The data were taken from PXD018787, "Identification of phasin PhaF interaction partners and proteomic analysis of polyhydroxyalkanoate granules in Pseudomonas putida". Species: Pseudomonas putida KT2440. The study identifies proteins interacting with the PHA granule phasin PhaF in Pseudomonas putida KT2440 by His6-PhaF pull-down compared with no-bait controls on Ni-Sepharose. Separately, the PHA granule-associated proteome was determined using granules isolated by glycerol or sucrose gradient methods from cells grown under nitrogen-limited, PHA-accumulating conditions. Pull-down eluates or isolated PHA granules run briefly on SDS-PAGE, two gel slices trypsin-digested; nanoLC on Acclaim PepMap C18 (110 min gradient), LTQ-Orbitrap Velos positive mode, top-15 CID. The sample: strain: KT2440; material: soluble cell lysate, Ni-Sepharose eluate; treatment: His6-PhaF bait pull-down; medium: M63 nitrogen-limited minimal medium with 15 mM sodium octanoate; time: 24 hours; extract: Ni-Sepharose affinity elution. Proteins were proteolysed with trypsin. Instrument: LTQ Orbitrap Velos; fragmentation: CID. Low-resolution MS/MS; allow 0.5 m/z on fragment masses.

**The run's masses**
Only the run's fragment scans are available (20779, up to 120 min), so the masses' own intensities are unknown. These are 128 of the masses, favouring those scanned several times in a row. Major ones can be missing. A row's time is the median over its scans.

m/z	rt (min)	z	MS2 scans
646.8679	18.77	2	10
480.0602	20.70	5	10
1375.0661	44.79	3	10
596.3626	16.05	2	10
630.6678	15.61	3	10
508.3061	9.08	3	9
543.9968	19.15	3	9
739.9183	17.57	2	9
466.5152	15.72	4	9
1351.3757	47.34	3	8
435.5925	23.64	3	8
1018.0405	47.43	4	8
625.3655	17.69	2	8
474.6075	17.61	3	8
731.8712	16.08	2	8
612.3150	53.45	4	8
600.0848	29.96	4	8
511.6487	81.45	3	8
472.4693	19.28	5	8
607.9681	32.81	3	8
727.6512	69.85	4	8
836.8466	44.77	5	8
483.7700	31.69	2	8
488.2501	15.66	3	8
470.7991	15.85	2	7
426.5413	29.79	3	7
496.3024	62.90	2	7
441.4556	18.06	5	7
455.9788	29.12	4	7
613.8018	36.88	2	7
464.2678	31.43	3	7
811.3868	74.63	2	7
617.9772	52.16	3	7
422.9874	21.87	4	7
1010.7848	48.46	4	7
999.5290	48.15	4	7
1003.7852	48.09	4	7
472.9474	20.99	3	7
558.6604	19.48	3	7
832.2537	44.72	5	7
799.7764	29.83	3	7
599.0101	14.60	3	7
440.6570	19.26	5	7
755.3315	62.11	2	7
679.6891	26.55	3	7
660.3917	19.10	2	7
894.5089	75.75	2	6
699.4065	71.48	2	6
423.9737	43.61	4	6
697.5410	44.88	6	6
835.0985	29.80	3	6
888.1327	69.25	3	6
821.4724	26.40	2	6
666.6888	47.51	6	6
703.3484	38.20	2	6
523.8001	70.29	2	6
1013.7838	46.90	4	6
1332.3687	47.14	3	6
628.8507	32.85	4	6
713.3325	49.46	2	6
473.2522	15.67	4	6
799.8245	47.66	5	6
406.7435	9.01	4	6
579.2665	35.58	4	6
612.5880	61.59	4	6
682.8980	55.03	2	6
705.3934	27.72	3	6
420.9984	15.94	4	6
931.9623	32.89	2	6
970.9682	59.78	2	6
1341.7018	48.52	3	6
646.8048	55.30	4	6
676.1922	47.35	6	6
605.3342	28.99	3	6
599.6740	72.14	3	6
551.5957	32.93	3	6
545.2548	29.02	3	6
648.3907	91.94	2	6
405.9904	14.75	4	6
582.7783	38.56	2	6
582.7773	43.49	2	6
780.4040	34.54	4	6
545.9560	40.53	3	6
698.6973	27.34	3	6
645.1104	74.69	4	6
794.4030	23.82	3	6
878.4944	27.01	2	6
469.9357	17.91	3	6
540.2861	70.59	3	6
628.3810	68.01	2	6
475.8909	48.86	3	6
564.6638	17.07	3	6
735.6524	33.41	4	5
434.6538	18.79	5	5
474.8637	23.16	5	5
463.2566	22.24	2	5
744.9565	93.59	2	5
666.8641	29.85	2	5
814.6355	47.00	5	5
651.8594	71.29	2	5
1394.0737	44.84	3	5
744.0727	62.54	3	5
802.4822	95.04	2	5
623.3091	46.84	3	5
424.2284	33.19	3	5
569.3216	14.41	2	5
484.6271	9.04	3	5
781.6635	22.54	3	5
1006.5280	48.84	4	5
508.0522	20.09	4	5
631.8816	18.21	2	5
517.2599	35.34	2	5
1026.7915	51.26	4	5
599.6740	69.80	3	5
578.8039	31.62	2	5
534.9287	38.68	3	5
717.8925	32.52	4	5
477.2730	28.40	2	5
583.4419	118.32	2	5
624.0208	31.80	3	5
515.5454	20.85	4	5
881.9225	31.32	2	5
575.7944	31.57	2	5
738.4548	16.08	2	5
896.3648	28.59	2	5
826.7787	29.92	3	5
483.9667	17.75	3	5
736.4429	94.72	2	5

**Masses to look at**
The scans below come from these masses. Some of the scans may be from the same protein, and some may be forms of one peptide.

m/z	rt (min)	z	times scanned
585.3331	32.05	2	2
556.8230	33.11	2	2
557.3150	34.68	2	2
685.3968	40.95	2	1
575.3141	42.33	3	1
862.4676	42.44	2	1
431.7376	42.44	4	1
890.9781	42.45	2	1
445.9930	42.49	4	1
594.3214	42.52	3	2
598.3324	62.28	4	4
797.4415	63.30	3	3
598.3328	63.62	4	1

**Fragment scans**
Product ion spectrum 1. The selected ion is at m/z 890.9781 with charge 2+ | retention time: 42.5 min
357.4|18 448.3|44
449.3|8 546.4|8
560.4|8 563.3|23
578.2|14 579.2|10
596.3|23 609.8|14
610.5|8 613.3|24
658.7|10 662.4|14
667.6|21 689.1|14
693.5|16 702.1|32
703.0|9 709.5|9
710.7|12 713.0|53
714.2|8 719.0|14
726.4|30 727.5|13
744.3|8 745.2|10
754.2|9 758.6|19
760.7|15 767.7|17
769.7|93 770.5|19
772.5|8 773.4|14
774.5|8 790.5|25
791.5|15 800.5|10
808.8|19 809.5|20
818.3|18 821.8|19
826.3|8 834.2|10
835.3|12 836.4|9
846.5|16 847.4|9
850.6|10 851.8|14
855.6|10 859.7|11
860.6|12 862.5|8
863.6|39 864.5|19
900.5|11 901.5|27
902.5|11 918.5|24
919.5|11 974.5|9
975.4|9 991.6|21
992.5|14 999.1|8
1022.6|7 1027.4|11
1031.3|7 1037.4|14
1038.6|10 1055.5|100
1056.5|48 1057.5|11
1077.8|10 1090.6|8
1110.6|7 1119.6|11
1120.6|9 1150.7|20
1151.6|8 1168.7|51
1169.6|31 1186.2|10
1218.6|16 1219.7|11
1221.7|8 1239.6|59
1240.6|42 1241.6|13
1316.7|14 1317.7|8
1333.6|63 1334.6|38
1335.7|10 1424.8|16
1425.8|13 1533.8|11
Explained peaks: 1055.5 [y9] | 769.7 [y13++] | 1333.6 [b11] | 1239.6 [y11] | 713.0 [y12++] | 1168.7 [y10] | 1056.5 [y9 M+1] | 448.3 [y4] | 1240.6 [y11 M+1] | 863.6 [b7] | 1334.6 [b11 M+1] | 1169.6 [y10 M+1] | 726.4 [b6] | 901.5 [y8-NH3] | 790.5 [y7] | 613.3 [b5] | 918.5 [y8] | 563.3 [y5] | 596.3 [b5-NH3] | 991.6 [b8] | 864.5 [b7 M+1] | 1218.6 [b10] | 1424.8 [y12] | 791.5 [y7 M+1] | 662.4 [y6] | 773.4 [y7-NH3] | 1316.7 [b11-NH3] | 992.5 [b8 M+1] | 727.5 [b6 M+1] | 1425.8 [y12 M+1] | 1219.7 [b10 M+1] | 919.5 [y8 M+1] | 1533.8 [b13] | 1119.6 [b9] | 900.5 [y8-H2O] | 902.5 [y8-NH3 M+1] | 974.5 [b8-NH3] | 1120.6 [b9 M+1] | 1221.7 [y11-H2O] | 449.3 [y4 M+1] | 774.5 [y7-NH3 M+1] | 546.4 [y5-NH3] | 1317.7 [b11-NH3 M+1] | 560.4 [b9++]
Hits:
1) NEIK[Carbamidomethyl]ALHQQVDSLTK (90%)
Protein: Polyhydroxyalkanoate granule-associated protein GA2 (PP_5007, Q88D21)

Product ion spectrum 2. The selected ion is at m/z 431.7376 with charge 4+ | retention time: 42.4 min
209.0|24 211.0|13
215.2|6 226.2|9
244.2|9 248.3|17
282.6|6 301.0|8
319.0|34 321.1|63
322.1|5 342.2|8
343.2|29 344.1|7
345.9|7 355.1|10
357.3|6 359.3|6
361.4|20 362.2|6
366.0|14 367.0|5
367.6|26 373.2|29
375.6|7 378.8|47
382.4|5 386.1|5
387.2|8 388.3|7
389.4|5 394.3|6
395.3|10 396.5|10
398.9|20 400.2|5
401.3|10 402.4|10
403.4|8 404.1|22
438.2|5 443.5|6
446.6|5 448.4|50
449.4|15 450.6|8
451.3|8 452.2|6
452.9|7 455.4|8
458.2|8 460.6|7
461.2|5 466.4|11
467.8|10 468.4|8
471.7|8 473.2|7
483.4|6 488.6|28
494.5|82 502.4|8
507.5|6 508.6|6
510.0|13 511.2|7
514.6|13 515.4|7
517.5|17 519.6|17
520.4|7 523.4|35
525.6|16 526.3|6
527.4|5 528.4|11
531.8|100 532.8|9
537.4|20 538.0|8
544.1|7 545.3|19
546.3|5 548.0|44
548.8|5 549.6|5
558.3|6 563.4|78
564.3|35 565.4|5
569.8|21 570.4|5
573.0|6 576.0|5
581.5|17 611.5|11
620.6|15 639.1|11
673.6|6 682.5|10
Against scan 1, the neutral mass is about 57.02 Da lighter. The peaks in common include scan 1's y4 and y5. Shifted by that mass, divided by the ion's charge: scan 1's b9++ to 531.8.
Explained peaks: 531.8 [b9++] | 494.5 [y13+++] | 563.4 [y5] | 448.4 [y4] | 564.3 [y5 M+1] | 404.1 [b7++] | 361.4 [y3] | 581.5 [b10++] | 248.3 [y2] | 620.6 [y11++] | 449.4 [y4 M+1] | 528.4 [y9++ or a5] | 639.1 [b11++] | 682.5 [b12++] | 467.8 [b8++] | 244.2 [b2] | 357.3 [b3]
Hits:
1) NEIKALHQQVDSLTK (99%)
Protein: Polyhydroxyalkanoate granule-associated protein GA2 (PP_5007, Q88D21)

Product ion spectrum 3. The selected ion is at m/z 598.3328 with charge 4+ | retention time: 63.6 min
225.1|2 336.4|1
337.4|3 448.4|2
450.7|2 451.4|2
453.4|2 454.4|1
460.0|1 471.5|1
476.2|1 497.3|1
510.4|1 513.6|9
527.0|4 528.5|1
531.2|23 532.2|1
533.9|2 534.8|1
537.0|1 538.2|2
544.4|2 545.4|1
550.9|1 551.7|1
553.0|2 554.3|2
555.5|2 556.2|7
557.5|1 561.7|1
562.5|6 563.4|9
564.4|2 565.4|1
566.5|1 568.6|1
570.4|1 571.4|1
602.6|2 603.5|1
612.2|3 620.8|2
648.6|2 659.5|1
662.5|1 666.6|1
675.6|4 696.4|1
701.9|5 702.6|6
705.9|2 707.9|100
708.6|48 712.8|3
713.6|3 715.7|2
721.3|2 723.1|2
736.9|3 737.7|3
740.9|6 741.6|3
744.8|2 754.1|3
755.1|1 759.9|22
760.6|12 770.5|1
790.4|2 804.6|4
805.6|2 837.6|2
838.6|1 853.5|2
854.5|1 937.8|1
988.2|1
Explained peaks: 707.9 [y18+++] | 759.9 [y20+++] | 760.6 [y13-H2O++] | 563.4 [y5] | 513.6 [y13+++] | 740.9 [y19+++] | 675.6 [y17+++] | 736.9 [b13++] | 712.8 [y12++] | 448.4 [y4] | 564.4 [y5 M+1]
Hits:
1) LGVPSRNEIKALH[Carbamidomethyl]QQVDSLTK (25%)
2) LGVPSRNEIK[Carbamidomethyl]ALHQQVDSLTK (20%)
3) [Carbamidomethyl]-LGVPSRNEIKALHQQVDSLTK (15%)
4) LGVPSRNE[Carbamidomethyl]IKALHQQVDSLTK (10%)
Localization is not certain.
Protein: Polyhydroxyalkanoate granule-associated protein GA2 (PP_5007, Q88D21), if the peptide is right

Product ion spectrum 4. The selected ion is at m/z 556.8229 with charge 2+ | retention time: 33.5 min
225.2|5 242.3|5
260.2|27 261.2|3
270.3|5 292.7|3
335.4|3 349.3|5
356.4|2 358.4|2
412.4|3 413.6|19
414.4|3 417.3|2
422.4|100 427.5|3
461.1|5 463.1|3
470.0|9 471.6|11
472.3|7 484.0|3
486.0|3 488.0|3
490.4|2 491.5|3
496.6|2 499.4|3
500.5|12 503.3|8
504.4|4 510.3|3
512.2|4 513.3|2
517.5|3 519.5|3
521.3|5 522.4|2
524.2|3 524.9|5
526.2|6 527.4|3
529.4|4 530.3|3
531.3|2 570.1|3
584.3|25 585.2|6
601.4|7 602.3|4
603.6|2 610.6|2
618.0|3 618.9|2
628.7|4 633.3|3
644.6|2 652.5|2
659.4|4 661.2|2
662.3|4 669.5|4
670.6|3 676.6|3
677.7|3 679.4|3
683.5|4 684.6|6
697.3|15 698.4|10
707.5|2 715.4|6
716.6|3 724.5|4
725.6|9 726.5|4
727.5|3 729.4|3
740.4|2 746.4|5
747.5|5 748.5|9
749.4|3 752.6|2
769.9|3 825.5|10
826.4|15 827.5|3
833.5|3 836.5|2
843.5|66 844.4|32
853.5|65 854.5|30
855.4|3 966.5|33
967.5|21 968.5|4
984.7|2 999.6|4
Explained peaks: 422.4 [y7++] | 843.5 [y7] | 853.5 [b8] | 966.5 [b9] | 844.4 [y7 M+1] | 854.5 [b8 M+1] | 260.2 [y2] | 967.5 [b9 M+1] | 826.4 [y7-NH3] | 500.5 [y9++] | 825.5 [y7-H2O or a8] | 503.3 [y4] | 746.4 [y6] | 349.3 [b4-H2O] | 659.4 [y5] | 724.5 [b7] | 999.6 [y9] | 729.4 [y6-NH3] | 827.5 [y7-NH3 M+1]
Hits:
1) LGVPSRNEIK (99%)
Protein: Polyhydroxyalkanoate granule-associated protein GA2 (PP_5007, Q88D21)

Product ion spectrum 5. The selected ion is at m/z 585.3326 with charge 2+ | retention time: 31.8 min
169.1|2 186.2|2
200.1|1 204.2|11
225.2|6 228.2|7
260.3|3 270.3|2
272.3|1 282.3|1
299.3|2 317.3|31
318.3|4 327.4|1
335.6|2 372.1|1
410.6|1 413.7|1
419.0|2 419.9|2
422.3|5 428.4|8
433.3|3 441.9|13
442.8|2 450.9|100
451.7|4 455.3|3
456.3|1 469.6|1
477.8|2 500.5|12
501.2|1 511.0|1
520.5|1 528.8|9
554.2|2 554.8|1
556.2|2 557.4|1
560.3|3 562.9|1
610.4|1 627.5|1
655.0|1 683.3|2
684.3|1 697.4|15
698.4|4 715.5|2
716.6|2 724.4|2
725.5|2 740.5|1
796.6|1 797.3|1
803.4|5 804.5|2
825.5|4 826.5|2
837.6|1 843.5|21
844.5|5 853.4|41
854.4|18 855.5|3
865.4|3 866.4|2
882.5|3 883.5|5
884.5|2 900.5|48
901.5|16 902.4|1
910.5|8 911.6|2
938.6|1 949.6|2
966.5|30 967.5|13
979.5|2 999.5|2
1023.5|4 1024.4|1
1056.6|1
Compared with scan 4, this peptide measures about 57.02 Da heavier. Recurring here: that scan's b8 and b9. Shifted by that mass, divided by the ion's charge: that scan's y2 to 317.3, y4 to 560.3, y6 to 803.4, y7 to 900.5, y7++ to 450.9.
Explained peaks: 450.9 [y7++] | 900.5 [y7] | 853.4 [b8] | 317.3 [y2] | 966.5 [b9] | 854.4 [b8 M+1] | 901.5 [y7 M+1] | 967.5 [b9 M+1] | 441.9 [y7-H2O++] | 500.5 [y8++] | 204.2 [y1] | 528.8 [y9++] | 803.4 [y6] | 883.5 [y7-NH3] | 825.5 [a8] | 882.5 [y7-H2O] | 560.3 [y4] | 186.2 [y1-H2O] | 949.6 [b9-NH3] | 804.5 [y6 M+1] | 884.5 [y7-NH3 M+1]
Hits:
1) LGVPSRNEIK[Carbamidomethyl] (65%)
2) LGVPSRNE[Carbamidomethyl]IK (10%)
Localization is not certain.
Protein: Polyhydroxyalkanoate granule-associated protein GA2 (PP_5007, Q88D21), if the peptide is right

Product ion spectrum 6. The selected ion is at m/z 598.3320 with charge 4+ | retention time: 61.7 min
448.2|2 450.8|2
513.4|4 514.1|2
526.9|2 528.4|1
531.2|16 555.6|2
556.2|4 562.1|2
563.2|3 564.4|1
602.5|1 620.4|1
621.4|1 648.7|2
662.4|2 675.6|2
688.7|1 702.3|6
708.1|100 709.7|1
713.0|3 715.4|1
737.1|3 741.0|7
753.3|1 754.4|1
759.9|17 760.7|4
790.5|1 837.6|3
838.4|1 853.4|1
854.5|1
Explained peaks: 531.2 [y14-H2O+++] | 737.1 [b13++] | 563.2 [y5] | 448.2 [y4]
Hits:
1) [Carbamidomethyl]-LGVPSRNEIKALHQQVDSLTK (25%)
2) LGVPSRNEIK[Carbamidomethyl]ALHQQVDSLTK (20%)
3) LGVPSRNE[Carbamidomethyl]IKALHQQVDSLTK (10%)
4) LGVPSRNEIKALH[Carbamidomethyl]QQVDSLTK (10%)
Localization is not certain.
Protein: Polyhydroxyalkanoate granule-associated protein GA2 (PP_5007, Q88D21), if the peptide is right

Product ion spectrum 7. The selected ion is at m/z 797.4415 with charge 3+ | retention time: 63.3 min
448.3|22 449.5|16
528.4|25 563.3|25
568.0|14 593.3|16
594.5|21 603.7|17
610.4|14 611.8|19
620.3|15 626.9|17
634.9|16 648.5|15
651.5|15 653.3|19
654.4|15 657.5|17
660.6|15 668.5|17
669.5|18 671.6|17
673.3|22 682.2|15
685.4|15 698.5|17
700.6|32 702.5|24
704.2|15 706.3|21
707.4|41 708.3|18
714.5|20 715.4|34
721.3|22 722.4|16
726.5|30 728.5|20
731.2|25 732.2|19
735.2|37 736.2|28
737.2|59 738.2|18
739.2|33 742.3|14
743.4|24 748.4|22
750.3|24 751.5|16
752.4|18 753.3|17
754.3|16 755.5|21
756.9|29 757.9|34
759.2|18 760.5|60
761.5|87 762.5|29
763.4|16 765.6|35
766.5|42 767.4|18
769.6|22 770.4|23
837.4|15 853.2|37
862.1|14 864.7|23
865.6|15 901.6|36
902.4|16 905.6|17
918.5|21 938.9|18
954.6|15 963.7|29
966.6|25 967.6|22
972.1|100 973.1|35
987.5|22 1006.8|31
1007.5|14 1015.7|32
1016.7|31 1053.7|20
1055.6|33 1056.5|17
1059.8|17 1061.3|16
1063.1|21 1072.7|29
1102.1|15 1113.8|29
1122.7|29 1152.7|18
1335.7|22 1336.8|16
Against scan 1, the neutral mass is about 609.36 Da heavier. The peaks in common include that scan's y4, y5, y8, y9 and y13++. Shifted by that mass: scan 1's b6 to 1335.7 (b12 here).
Explained peaks: 972.1 [b17++] | 737.2 [b13++] | 715.4 [b19+++] | 1055.6 [y9] | 1015.7 [b18++] | 1122.7 [b20++] | 563.3 [y5] | 966.6 [b9] | 769.6 [y13++] | 1335.7 [b12] | 448.3 [y4] | 918.5 [y8] | 668.5 [b12++] | 1056.5 [y9 M+1] | 1061.3 [y18++] | 593.3 [b6-NH3] | 1336.8 [b12 M+1] | 620.3 [y11++] | 610.4 [b6]
Hits:
1) LGVPSRNEIK[Carbamidomethyl]ALHQQVDSLTK (70%)
Protein: Polyhydroxyalkanoate granule-associated protein GA2 (PP_5007, Q88D21), if the peptide is right

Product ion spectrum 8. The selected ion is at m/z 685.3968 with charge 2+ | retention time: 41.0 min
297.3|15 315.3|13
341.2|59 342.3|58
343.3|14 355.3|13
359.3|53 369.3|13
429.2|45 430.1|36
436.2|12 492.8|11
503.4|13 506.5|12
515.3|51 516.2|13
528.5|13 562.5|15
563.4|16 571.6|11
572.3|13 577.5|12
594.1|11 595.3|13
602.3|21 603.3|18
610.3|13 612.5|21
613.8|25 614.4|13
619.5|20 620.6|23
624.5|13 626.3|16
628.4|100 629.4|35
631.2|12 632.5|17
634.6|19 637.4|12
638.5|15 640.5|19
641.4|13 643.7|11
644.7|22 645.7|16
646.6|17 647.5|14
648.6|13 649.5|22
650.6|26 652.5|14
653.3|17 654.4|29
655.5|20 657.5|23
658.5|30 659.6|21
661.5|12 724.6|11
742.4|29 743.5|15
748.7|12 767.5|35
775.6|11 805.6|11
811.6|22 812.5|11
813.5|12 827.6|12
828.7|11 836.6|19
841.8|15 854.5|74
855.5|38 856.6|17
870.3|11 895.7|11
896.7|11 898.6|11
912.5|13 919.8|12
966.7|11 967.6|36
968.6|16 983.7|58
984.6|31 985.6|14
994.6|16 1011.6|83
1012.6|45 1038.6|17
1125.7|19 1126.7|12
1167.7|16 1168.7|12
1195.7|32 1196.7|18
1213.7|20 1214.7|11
Explained peaks: 628.4 [y6] | 1011.6 [b10] | 341.2 [y3-H2O] | 359.3 [y3] | 515.3 [y5] | 1012.6 [b10 M+1] | 629.4 [y6 M+1] | 1195.7 [b12] | 984.6 [y9] | 742.4 [b7] | 1125.7 [y11-NH3] | 1196.7 [b12 M+1] | 994.6 [b10-NH3] | 743.5 [b7 M+1] | 985.6 [y9 M+1] | 912.5 [b9] | 369.3 [b4-NH3] | 516.2 [y5 M+1] | 528.5 [y10++] | 1126.7 [y11-NH3 M+1]
Hits:
1) LNSAISRLGVPSR (99%)
Protein: Polyhydroxyalkanoate granule-associated protein GA2 (PP_5007, Q88D21)

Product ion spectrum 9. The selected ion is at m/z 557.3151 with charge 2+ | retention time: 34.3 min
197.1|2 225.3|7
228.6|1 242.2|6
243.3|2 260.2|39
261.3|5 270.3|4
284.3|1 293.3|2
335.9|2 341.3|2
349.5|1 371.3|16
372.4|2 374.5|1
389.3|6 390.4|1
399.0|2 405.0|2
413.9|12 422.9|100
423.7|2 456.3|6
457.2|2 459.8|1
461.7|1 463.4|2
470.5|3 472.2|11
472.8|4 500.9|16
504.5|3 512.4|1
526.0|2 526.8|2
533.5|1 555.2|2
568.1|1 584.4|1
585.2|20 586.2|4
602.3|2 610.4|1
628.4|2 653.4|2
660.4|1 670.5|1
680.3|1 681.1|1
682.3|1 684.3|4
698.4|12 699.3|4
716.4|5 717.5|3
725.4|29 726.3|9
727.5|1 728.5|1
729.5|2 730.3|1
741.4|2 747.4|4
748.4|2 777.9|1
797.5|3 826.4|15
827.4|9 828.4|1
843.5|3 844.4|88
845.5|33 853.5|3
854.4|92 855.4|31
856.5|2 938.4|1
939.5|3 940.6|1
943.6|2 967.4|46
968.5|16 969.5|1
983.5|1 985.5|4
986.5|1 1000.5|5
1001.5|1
Compared with scan 4, this peptide measures about 0.98 Da heavier. Shared peaks include that scan's y2, y7++ and y9++.
Explained peaks: 422.9 [y7++] | 854.4 [b8] | 844.4 [y7] | 967.4 [b9] | 260.2 [y2] | 845.5 [y7 M+1] | 855.4 [b8 M+1] | 725.4 [b7] | 500.9 [y9++] | 968.5 [b9 M+1] | 826.4 [y7-H2O or a8] | 413.9 [y7-H2O++] | 472.2 [y8++] | 726.3 [b7 M+1] | 389.3 [y3] | 1000.5 [y9] | 747.4 [y6] | 270.3 [b3] | 939.5 [a9] | 748.4 [y6 M+1] | 943.6 [y8] | 390.4 [y3 M+1] | 1001.5 [y9 M+1]
Hits:
1) LGVPSRN[Deamidated]EIK (99%)
Protein: Polyhydroxyalkanoate granule-associated protein GA2 (PP_5007, Q88D21)

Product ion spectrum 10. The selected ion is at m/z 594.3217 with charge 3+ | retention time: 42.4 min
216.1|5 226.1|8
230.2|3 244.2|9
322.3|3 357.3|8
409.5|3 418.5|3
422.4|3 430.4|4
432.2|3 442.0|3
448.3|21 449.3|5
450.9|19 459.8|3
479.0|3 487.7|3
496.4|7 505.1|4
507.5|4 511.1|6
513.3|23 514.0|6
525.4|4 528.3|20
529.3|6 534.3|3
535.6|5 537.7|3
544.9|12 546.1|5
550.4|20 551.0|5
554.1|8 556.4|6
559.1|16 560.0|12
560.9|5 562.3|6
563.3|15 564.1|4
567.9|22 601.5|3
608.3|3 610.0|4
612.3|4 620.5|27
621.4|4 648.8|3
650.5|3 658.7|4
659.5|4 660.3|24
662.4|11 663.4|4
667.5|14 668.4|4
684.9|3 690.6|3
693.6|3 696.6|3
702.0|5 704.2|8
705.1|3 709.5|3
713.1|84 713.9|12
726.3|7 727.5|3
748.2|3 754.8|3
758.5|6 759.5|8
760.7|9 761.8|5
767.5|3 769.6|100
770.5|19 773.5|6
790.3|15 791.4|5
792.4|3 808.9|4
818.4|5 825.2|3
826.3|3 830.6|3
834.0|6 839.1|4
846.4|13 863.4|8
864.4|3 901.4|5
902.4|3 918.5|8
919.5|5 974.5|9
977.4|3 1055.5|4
Same neutral mass as scan 1, at another charge and at about the same time. Recurring here: that scan's y4, y5, y6, y7, y8, y9, y12++ and y13++.
Explained peaks: 769.6 [y13++] | 713.1 [y12++] | 620.5 [y11++] | 513.3 [y13+++] | 448.3 [y4] | 528.3 [y9++] | 450.9 [y8-H2O++] | 563.3 [y5] | 790.3 [y7] | 667.5 [b11++] | 662.4 [y6] | 244.2 [b2] | 974.5 [b8-NH3] | 863.4 [b7] | 918.5 [y8] | 226.1 [b2-H2O] | 216.1 [a2] | 791.4 [y7 M+1] | 449.3 [y4 M+1] | 919.5 [y8 M+1] | 564.1 [y5 M+1] | 663.4 [y6 M+1] | 1055.5 [y9] | 864.4 [b7 M+1] | 230.2 [y2-H2O]
Hits:
1) NEIK[Carbamidomethyl]ALHQQVDSLTK (70%)
Protein: Polyhydroxyalkanoate granule-associated protein GA2 (PP_5007, Q88D21), if the peptide is right

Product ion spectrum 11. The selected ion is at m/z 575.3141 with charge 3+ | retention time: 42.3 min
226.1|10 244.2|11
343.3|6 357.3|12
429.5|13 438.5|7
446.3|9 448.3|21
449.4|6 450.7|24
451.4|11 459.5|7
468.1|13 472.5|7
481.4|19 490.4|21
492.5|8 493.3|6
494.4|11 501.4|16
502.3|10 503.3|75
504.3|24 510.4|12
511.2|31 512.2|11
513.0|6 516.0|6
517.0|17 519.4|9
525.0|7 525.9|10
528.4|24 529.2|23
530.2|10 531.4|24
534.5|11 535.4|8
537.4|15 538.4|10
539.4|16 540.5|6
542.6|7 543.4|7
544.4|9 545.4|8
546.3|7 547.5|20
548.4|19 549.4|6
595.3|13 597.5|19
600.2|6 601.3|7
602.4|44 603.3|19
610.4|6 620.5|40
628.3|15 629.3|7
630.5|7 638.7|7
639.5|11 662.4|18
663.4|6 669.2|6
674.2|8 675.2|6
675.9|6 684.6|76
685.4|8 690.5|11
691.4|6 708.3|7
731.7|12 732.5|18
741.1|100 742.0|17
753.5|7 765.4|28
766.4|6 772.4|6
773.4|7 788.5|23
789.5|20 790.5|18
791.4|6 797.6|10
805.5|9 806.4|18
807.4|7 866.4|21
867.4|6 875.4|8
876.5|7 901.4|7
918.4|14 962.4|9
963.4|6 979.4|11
Same neutral mass as scan 2, in a different charge state and at about the same time. Recurring here: scan 2's b2, b3, y4 and y11++.
Explained peaks: 741.1 [y13++] | 684.6 [y12++] | 620.5 [y11++] | 528.4 [y9++ or a5] | 448.3 [y4] | 806.4 [b7] | 662.4 [y6] | 918.4 [y8] | 357.3 [b3] | 244.2 [b2] | 226.1 [b2-H2O] | 805.5 [y14++] | 807.4 [b7 M+1] | 343.3 [y3-H2O] | 663.4 [y6 M+1] | 449.4 [y4 M+1]
Hits:
1) NEIKALHQQVDSLTK (99%)
Protein: Polyhydroxyalkanoate granule-associated protein GA2 (PP_5007, Q88D21)

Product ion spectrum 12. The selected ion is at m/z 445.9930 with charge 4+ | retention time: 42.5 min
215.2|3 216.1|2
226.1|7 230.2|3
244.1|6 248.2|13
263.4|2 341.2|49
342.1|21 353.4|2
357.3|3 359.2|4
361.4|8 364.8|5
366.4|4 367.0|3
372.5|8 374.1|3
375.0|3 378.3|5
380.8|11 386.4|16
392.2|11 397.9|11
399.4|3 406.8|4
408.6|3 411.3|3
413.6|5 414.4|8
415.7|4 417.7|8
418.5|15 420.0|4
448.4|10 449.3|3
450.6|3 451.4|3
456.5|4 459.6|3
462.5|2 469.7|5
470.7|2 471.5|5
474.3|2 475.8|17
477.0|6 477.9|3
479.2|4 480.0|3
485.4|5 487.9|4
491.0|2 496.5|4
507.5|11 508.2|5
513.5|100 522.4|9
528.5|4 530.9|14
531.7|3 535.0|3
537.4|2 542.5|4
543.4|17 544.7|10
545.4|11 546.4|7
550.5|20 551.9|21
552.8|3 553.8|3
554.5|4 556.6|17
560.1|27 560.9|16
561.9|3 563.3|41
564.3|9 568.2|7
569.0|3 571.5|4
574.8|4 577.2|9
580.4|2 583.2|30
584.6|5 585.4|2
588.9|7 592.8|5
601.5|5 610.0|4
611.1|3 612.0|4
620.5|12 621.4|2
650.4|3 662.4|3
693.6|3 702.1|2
Explained peaks: no ion series assigned
Hits: no confident match

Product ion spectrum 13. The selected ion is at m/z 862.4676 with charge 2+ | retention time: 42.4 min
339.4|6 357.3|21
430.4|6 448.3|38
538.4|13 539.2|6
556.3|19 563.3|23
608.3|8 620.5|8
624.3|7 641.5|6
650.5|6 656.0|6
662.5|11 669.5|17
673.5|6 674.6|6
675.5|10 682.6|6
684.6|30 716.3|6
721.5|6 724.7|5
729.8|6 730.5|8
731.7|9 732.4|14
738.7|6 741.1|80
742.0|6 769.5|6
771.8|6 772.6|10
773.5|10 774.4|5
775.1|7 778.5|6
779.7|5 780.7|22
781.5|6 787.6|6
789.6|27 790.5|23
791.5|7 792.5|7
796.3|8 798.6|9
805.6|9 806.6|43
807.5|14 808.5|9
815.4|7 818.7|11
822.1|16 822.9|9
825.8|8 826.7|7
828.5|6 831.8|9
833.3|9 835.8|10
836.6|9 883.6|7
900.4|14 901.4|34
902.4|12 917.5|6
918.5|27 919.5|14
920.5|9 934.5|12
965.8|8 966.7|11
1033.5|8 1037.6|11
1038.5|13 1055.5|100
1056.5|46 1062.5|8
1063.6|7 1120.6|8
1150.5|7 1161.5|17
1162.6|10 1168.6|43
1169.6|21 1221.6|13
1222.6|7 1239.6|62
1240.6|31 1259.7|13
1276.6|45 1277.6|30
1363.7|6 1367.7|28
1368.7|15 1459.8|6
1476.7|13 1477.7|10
The same neutral mass as scan 11, in a different charge state and at about the same time. Recurring here: that scan's b7, y4, y6, y8, y11++, y12++, y13++ and y14++.
Explained peaks: 1055.5 [y9] | 741.1 [y13++] | 1239.6 [y11] | 1056.5 [y9 M+1] | 1276.6 [b11] | 806.6 [b7] | 1168.6 [y10] | 448.3 [y4] | 901.4 [y8-NH3] | 1240.6 [y11 M+1] | 1277.6 [b11 M+1] | 684.6 [y12++] | 1367.7 [y12] | 789.6 [b14++ or b7-NH3] | 918.5 [y8] | 790.5 [y7] | 563.3 [y5] | 357.3 [b3] | 1169.6 [y10 M+1] | 556.3 [b5] | 1161.5 [b10] | 669.5 [b6] | 1368.7 [y12 M+1] | 919.5 [y8 M+1] | 807.5 [b7 M+1] | 1038.5 [y9-NH3] | 1259.7 [b11-NH3] | 538.4 [b5-H2O] | 1476.7 [b13] | 1221.6 [y11-H2O] | 934.5 [b8] | 902.4 [y8-NH3 M+1] | 662.5 [y6] | 1037.6 [y9-H2O] | 773.5 [y7-NH3] | 1162.6 [b10 M+1] | 1477.7 [b13 M+1] | 805.6 [y14++] | 1062.5 [b9] | 620.5 [y11++] | 791.5 [y7 M+1] | 778.5 [a7] | 917.5 [b8-NH3] | 1459.8 [b13-NH3] | 1363.7 [b12] | 641.5 [a6] | 774.4 [y7-NH3 M+1]
Hits:
1) NEIKALHQQVDSLTK (99%)
Protein: Polyhydroxyalkanoate granule-associated protein GA2 (PP_5007, Q88D21)

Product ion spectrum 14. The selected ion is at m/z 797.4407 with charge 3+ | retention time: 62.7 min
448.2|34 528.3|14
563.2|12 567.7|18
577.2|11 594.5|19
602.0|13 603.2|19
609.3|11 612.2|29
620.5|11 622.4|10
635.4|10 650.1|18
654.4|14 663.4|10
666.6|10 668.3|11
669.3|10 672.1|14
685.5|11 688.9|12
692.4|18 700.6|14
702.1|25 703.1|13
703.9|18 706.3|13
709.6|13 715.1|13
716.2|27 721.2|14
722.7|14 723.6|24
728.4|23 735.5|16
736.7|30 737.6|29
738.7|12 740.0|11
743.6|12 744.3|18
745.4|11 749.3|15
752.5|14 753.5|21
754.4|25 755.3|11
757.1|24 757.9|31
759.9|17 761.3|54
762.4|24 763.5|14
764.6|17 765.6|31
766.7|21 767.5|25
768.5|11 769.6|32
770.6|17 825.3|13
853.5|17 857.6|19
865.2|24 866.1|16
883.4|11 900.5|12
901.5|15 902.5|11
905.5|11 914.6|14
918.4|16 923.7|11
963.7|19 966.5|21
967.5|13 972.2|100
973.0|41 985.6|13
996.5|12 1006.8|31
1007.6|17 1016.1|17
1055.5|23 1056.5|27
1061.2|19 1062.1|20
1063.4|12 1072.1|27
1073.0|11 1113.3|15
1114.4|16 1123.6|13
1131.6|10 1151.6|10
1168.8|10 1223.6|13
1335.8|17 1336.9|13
Relative to scan 1, this peptide measures about 609.36 Da heavier. Recurring here: that scan's y4, y5, y8, y9 and y13++. Shifted by that mass, divided by the ion's charge: that scan's b6 to 1335.8 (b12 here), b9++ to 865.2 (b15++ here).
Explained peaks: 972.2 [b17++] | 448.2 [y4] | 769.6 [y13++] | 1006.8 [b18-H2O++] | 1072.1 [b19++] | 865.2 [b15++] | 1055.5 [y9] | 966.5 [b9] | 1061.2 [y18++] | 1335.8 [b12] | 853.5 [b8] | 918.4 [y8] | 914.6 [b16++] | 967.5 [b9 M+1] | 1336.9 [b12 M+1] | 563.2 [y5] | 668.3 [b12++] | 620.5 [y11++] | 1151.6 [b10]
Hits:
1) LGVPSRNEIK[Carbamidomethyl]ALHQQVDSLTK (90%)
Protein: Polyhydroxyalkanoate granule-associated protein GA2 (PP_5007, Q88D21)

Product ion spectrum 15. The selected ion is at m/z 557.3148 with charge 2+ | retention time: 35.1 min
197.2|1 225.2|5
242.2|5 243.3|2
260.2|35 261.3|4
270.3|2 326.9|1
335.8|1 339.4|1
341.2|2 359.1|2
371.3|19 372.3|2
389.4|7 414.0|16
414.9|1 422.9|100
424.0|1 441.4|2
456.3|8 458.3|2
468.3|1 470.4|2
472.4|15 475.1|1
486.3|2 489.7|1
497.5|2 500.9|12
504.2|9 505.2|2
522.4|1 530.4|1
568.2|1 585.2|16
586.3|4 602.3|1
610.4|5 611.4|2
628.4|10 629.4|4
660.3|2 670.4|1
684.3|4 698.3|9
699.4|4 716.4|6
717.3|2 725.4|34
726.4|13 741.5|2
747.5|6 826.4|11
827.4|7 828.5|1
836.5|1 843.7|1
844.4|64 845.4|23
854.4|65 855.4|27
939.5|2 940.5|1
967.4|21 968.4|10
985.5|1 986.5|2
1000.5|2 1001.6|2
Same precursor as scan 9. The peaks in common include scan 9's y2, y3, y6, y7, y7++, y8++, y9 and y9++.
Explained peaks: 422.9 [y7++] | 854.4 [b8] | 844.4 [y7] | 260.2 [y2] | 725.4 [b7] | 855.4 [b8 M+1] | 845.4 [y7 M+1] | 967.4 [b9] | 371.3 [y3-H2O] | 414.0 [y7-H2O++] | 472.4 [y8++] | 726.4 [b7 M+1] | 500.9 [y9++] | 826.4 [y7-H2O or a8] | 968.4 [b9 M+1] | 504.2 [y4] | 389.4 [y3] | 747.5 [y6] | 610.4 [b6] | 505.2 [y4 M+1] | 1000.5 [y9] | 611.4 [b6 M+1] | 1001.6 [y9 M+1] | 372.3 [y3-H2O M+1]
Hits:
1) LGVPSRN[Deamidated]EIK (99%)
Protein: Polyhydroxyalkanoate granule-associated protein GA2 (PP_5007, Q88D21)

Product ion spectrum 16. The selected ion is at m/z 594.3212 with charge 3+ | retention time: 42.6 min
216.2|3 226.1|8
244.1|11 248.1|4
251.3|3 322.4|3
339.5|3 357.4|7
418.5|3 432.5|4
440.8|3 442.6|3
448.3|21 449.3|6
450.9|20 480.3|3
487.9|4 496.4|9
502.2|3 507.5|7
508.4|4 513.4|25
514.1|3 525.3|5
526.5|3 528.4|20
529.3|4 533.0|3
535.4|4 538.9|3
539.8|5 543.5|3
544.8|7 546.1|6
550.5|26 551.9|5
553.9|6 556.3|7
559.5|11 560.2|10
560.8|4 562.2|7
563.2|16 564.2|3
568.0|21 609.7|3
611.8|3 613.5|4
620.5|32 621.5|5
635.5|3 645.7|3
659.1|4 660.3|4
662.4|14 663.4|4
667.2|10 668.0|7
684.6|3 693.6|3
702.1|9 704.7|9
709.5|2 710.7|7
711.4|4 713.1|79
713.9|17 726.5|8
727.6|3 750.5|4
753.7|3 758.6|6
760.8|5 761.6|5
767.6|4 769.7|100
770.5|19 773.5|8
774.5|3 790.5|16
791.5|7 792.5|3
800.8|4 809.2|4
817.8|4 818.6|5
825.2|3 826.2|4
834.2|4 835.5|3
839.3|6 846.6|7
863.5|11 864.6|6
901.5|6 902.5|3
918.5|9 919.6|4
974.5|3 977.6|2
Same neutral mass as scan 1, in a different charge state and at about the same time. Shared peaks include that scan's b9++, y4, y5, y6, y7, y8, y12++ and y13++.
Explained peaks: 769.7 [y13++] | 713.1 [y12++] | 620.5 [y11++] | 513.4 [y13+++] | 448.3 [y4] | 528.4 [y9++] | 450.9 [y8-H2O++] | 790.5 [y7] | 563.2 [y5] | 662.4 [y6] | 863.5 [b7] | 244.1 [b2] | 560.2 [b9++] | 667.2 [b11++] | 496.4 [b8++] | 918.5 [y8] | 726.5 [b6] | 226.1 [b2-H2O] | 791.5 [y7 M+1] | 864.6 [b7 M+1] | 449.3 [y4 M+1] | 919.6 [y8 M+1] | 663.4 [y6 M+1] | 248.1 [y2] | 216.2 [a2] | 727.6 [b6 M+1] | 564.2 [y5 M+1]
Hits:
1) NEIK[Carbamidomethyl]ALHQQVDSLTK (70%)
Protein: Polyhydroxyalkanoate granule-associated protein GA2 (PP_5007, Q88D21), if the peptide is right

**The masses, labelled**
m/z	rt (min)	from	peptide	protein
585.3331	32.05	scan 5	LGVPSRNEIK[Carbamidomethyl] (uncertain)	Polyhydroxyalkanoate granule-associated protein GA2 (Q88D21), if the peptide is right
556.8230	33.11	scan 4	LGVPSRNEIK	Polyhydroxyalkanoate granule-associated protein GA2 (Q88D21)
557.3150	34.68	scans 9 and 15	LGVPSRN[Deamidated]EIK	Polyhydroxyalkanoate granule-associated protein GA2 (Q88D21)
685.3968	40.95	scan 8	LNSAISRLGVPSR	Polyhydroxyalkanoate granule-associated protein GA2 (Q88D21)
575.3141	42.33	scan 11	NEIKALHQQVDSLTK	Polyhydroxyalkanoate granule-associated protein GA2 (Q88D21)
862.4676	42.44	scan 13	NEIKALHQQVDSLTK	Polyhydroxyalkanoate granule-associated protein GA2 (Q88D21)
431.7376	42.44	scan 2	NEIKALHQQVDSLTK	Polyhydroxyalkanoate granule-associated protein GA2 (Q88D21)
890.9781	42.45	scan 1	NEIK[Carbamidomethyl]ALHQQVDSLTK	Polyhydroxyalkanoate granule-associated protein GA2 (Q88D21)
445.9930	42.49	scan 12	not assigned	-
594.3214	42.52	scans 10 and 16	NEIK[Carbamidomethyl]ALHQQVDSLTK (uncertain)	Polyhydroxyalkanoate granule-associated protein GA2 (Q88D21), if the peptide is right
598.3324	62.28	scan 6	[Carbamidomethyl]-LGVPSRNEIKALHQQVDSLTK (only a guess)	Polyhydroxyalkanoate granule-associated protein GA2 (Q88D21), if the peptide is right
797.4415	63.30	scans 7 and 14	LGVPSRNEIK[Carbamidomethyl]ALHQQVDSLTK	Polyhydroxyalkanoate granule-associated protein GA2 (Q88D21)
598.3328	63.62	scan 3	LGVPSRNEIKALH[Carbamidomethyl]QQVDSLTK (only a guess)	Polyhydroxyalkanoate granule-associated protein GA2 (Q88D21), if the peptide is right

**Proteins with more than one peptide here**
- Scans 1, 2, 4, 8, 9, 11, 13, 14 and 15: 4 peptides of Polyhydroxyalkanoate granule-associated protein GA2 (PP_5007, Q88D21). These scans cover residues 99-126 of its 261 residues. Scans 3, 5, 6, 7, 10 and 16 may belong here too.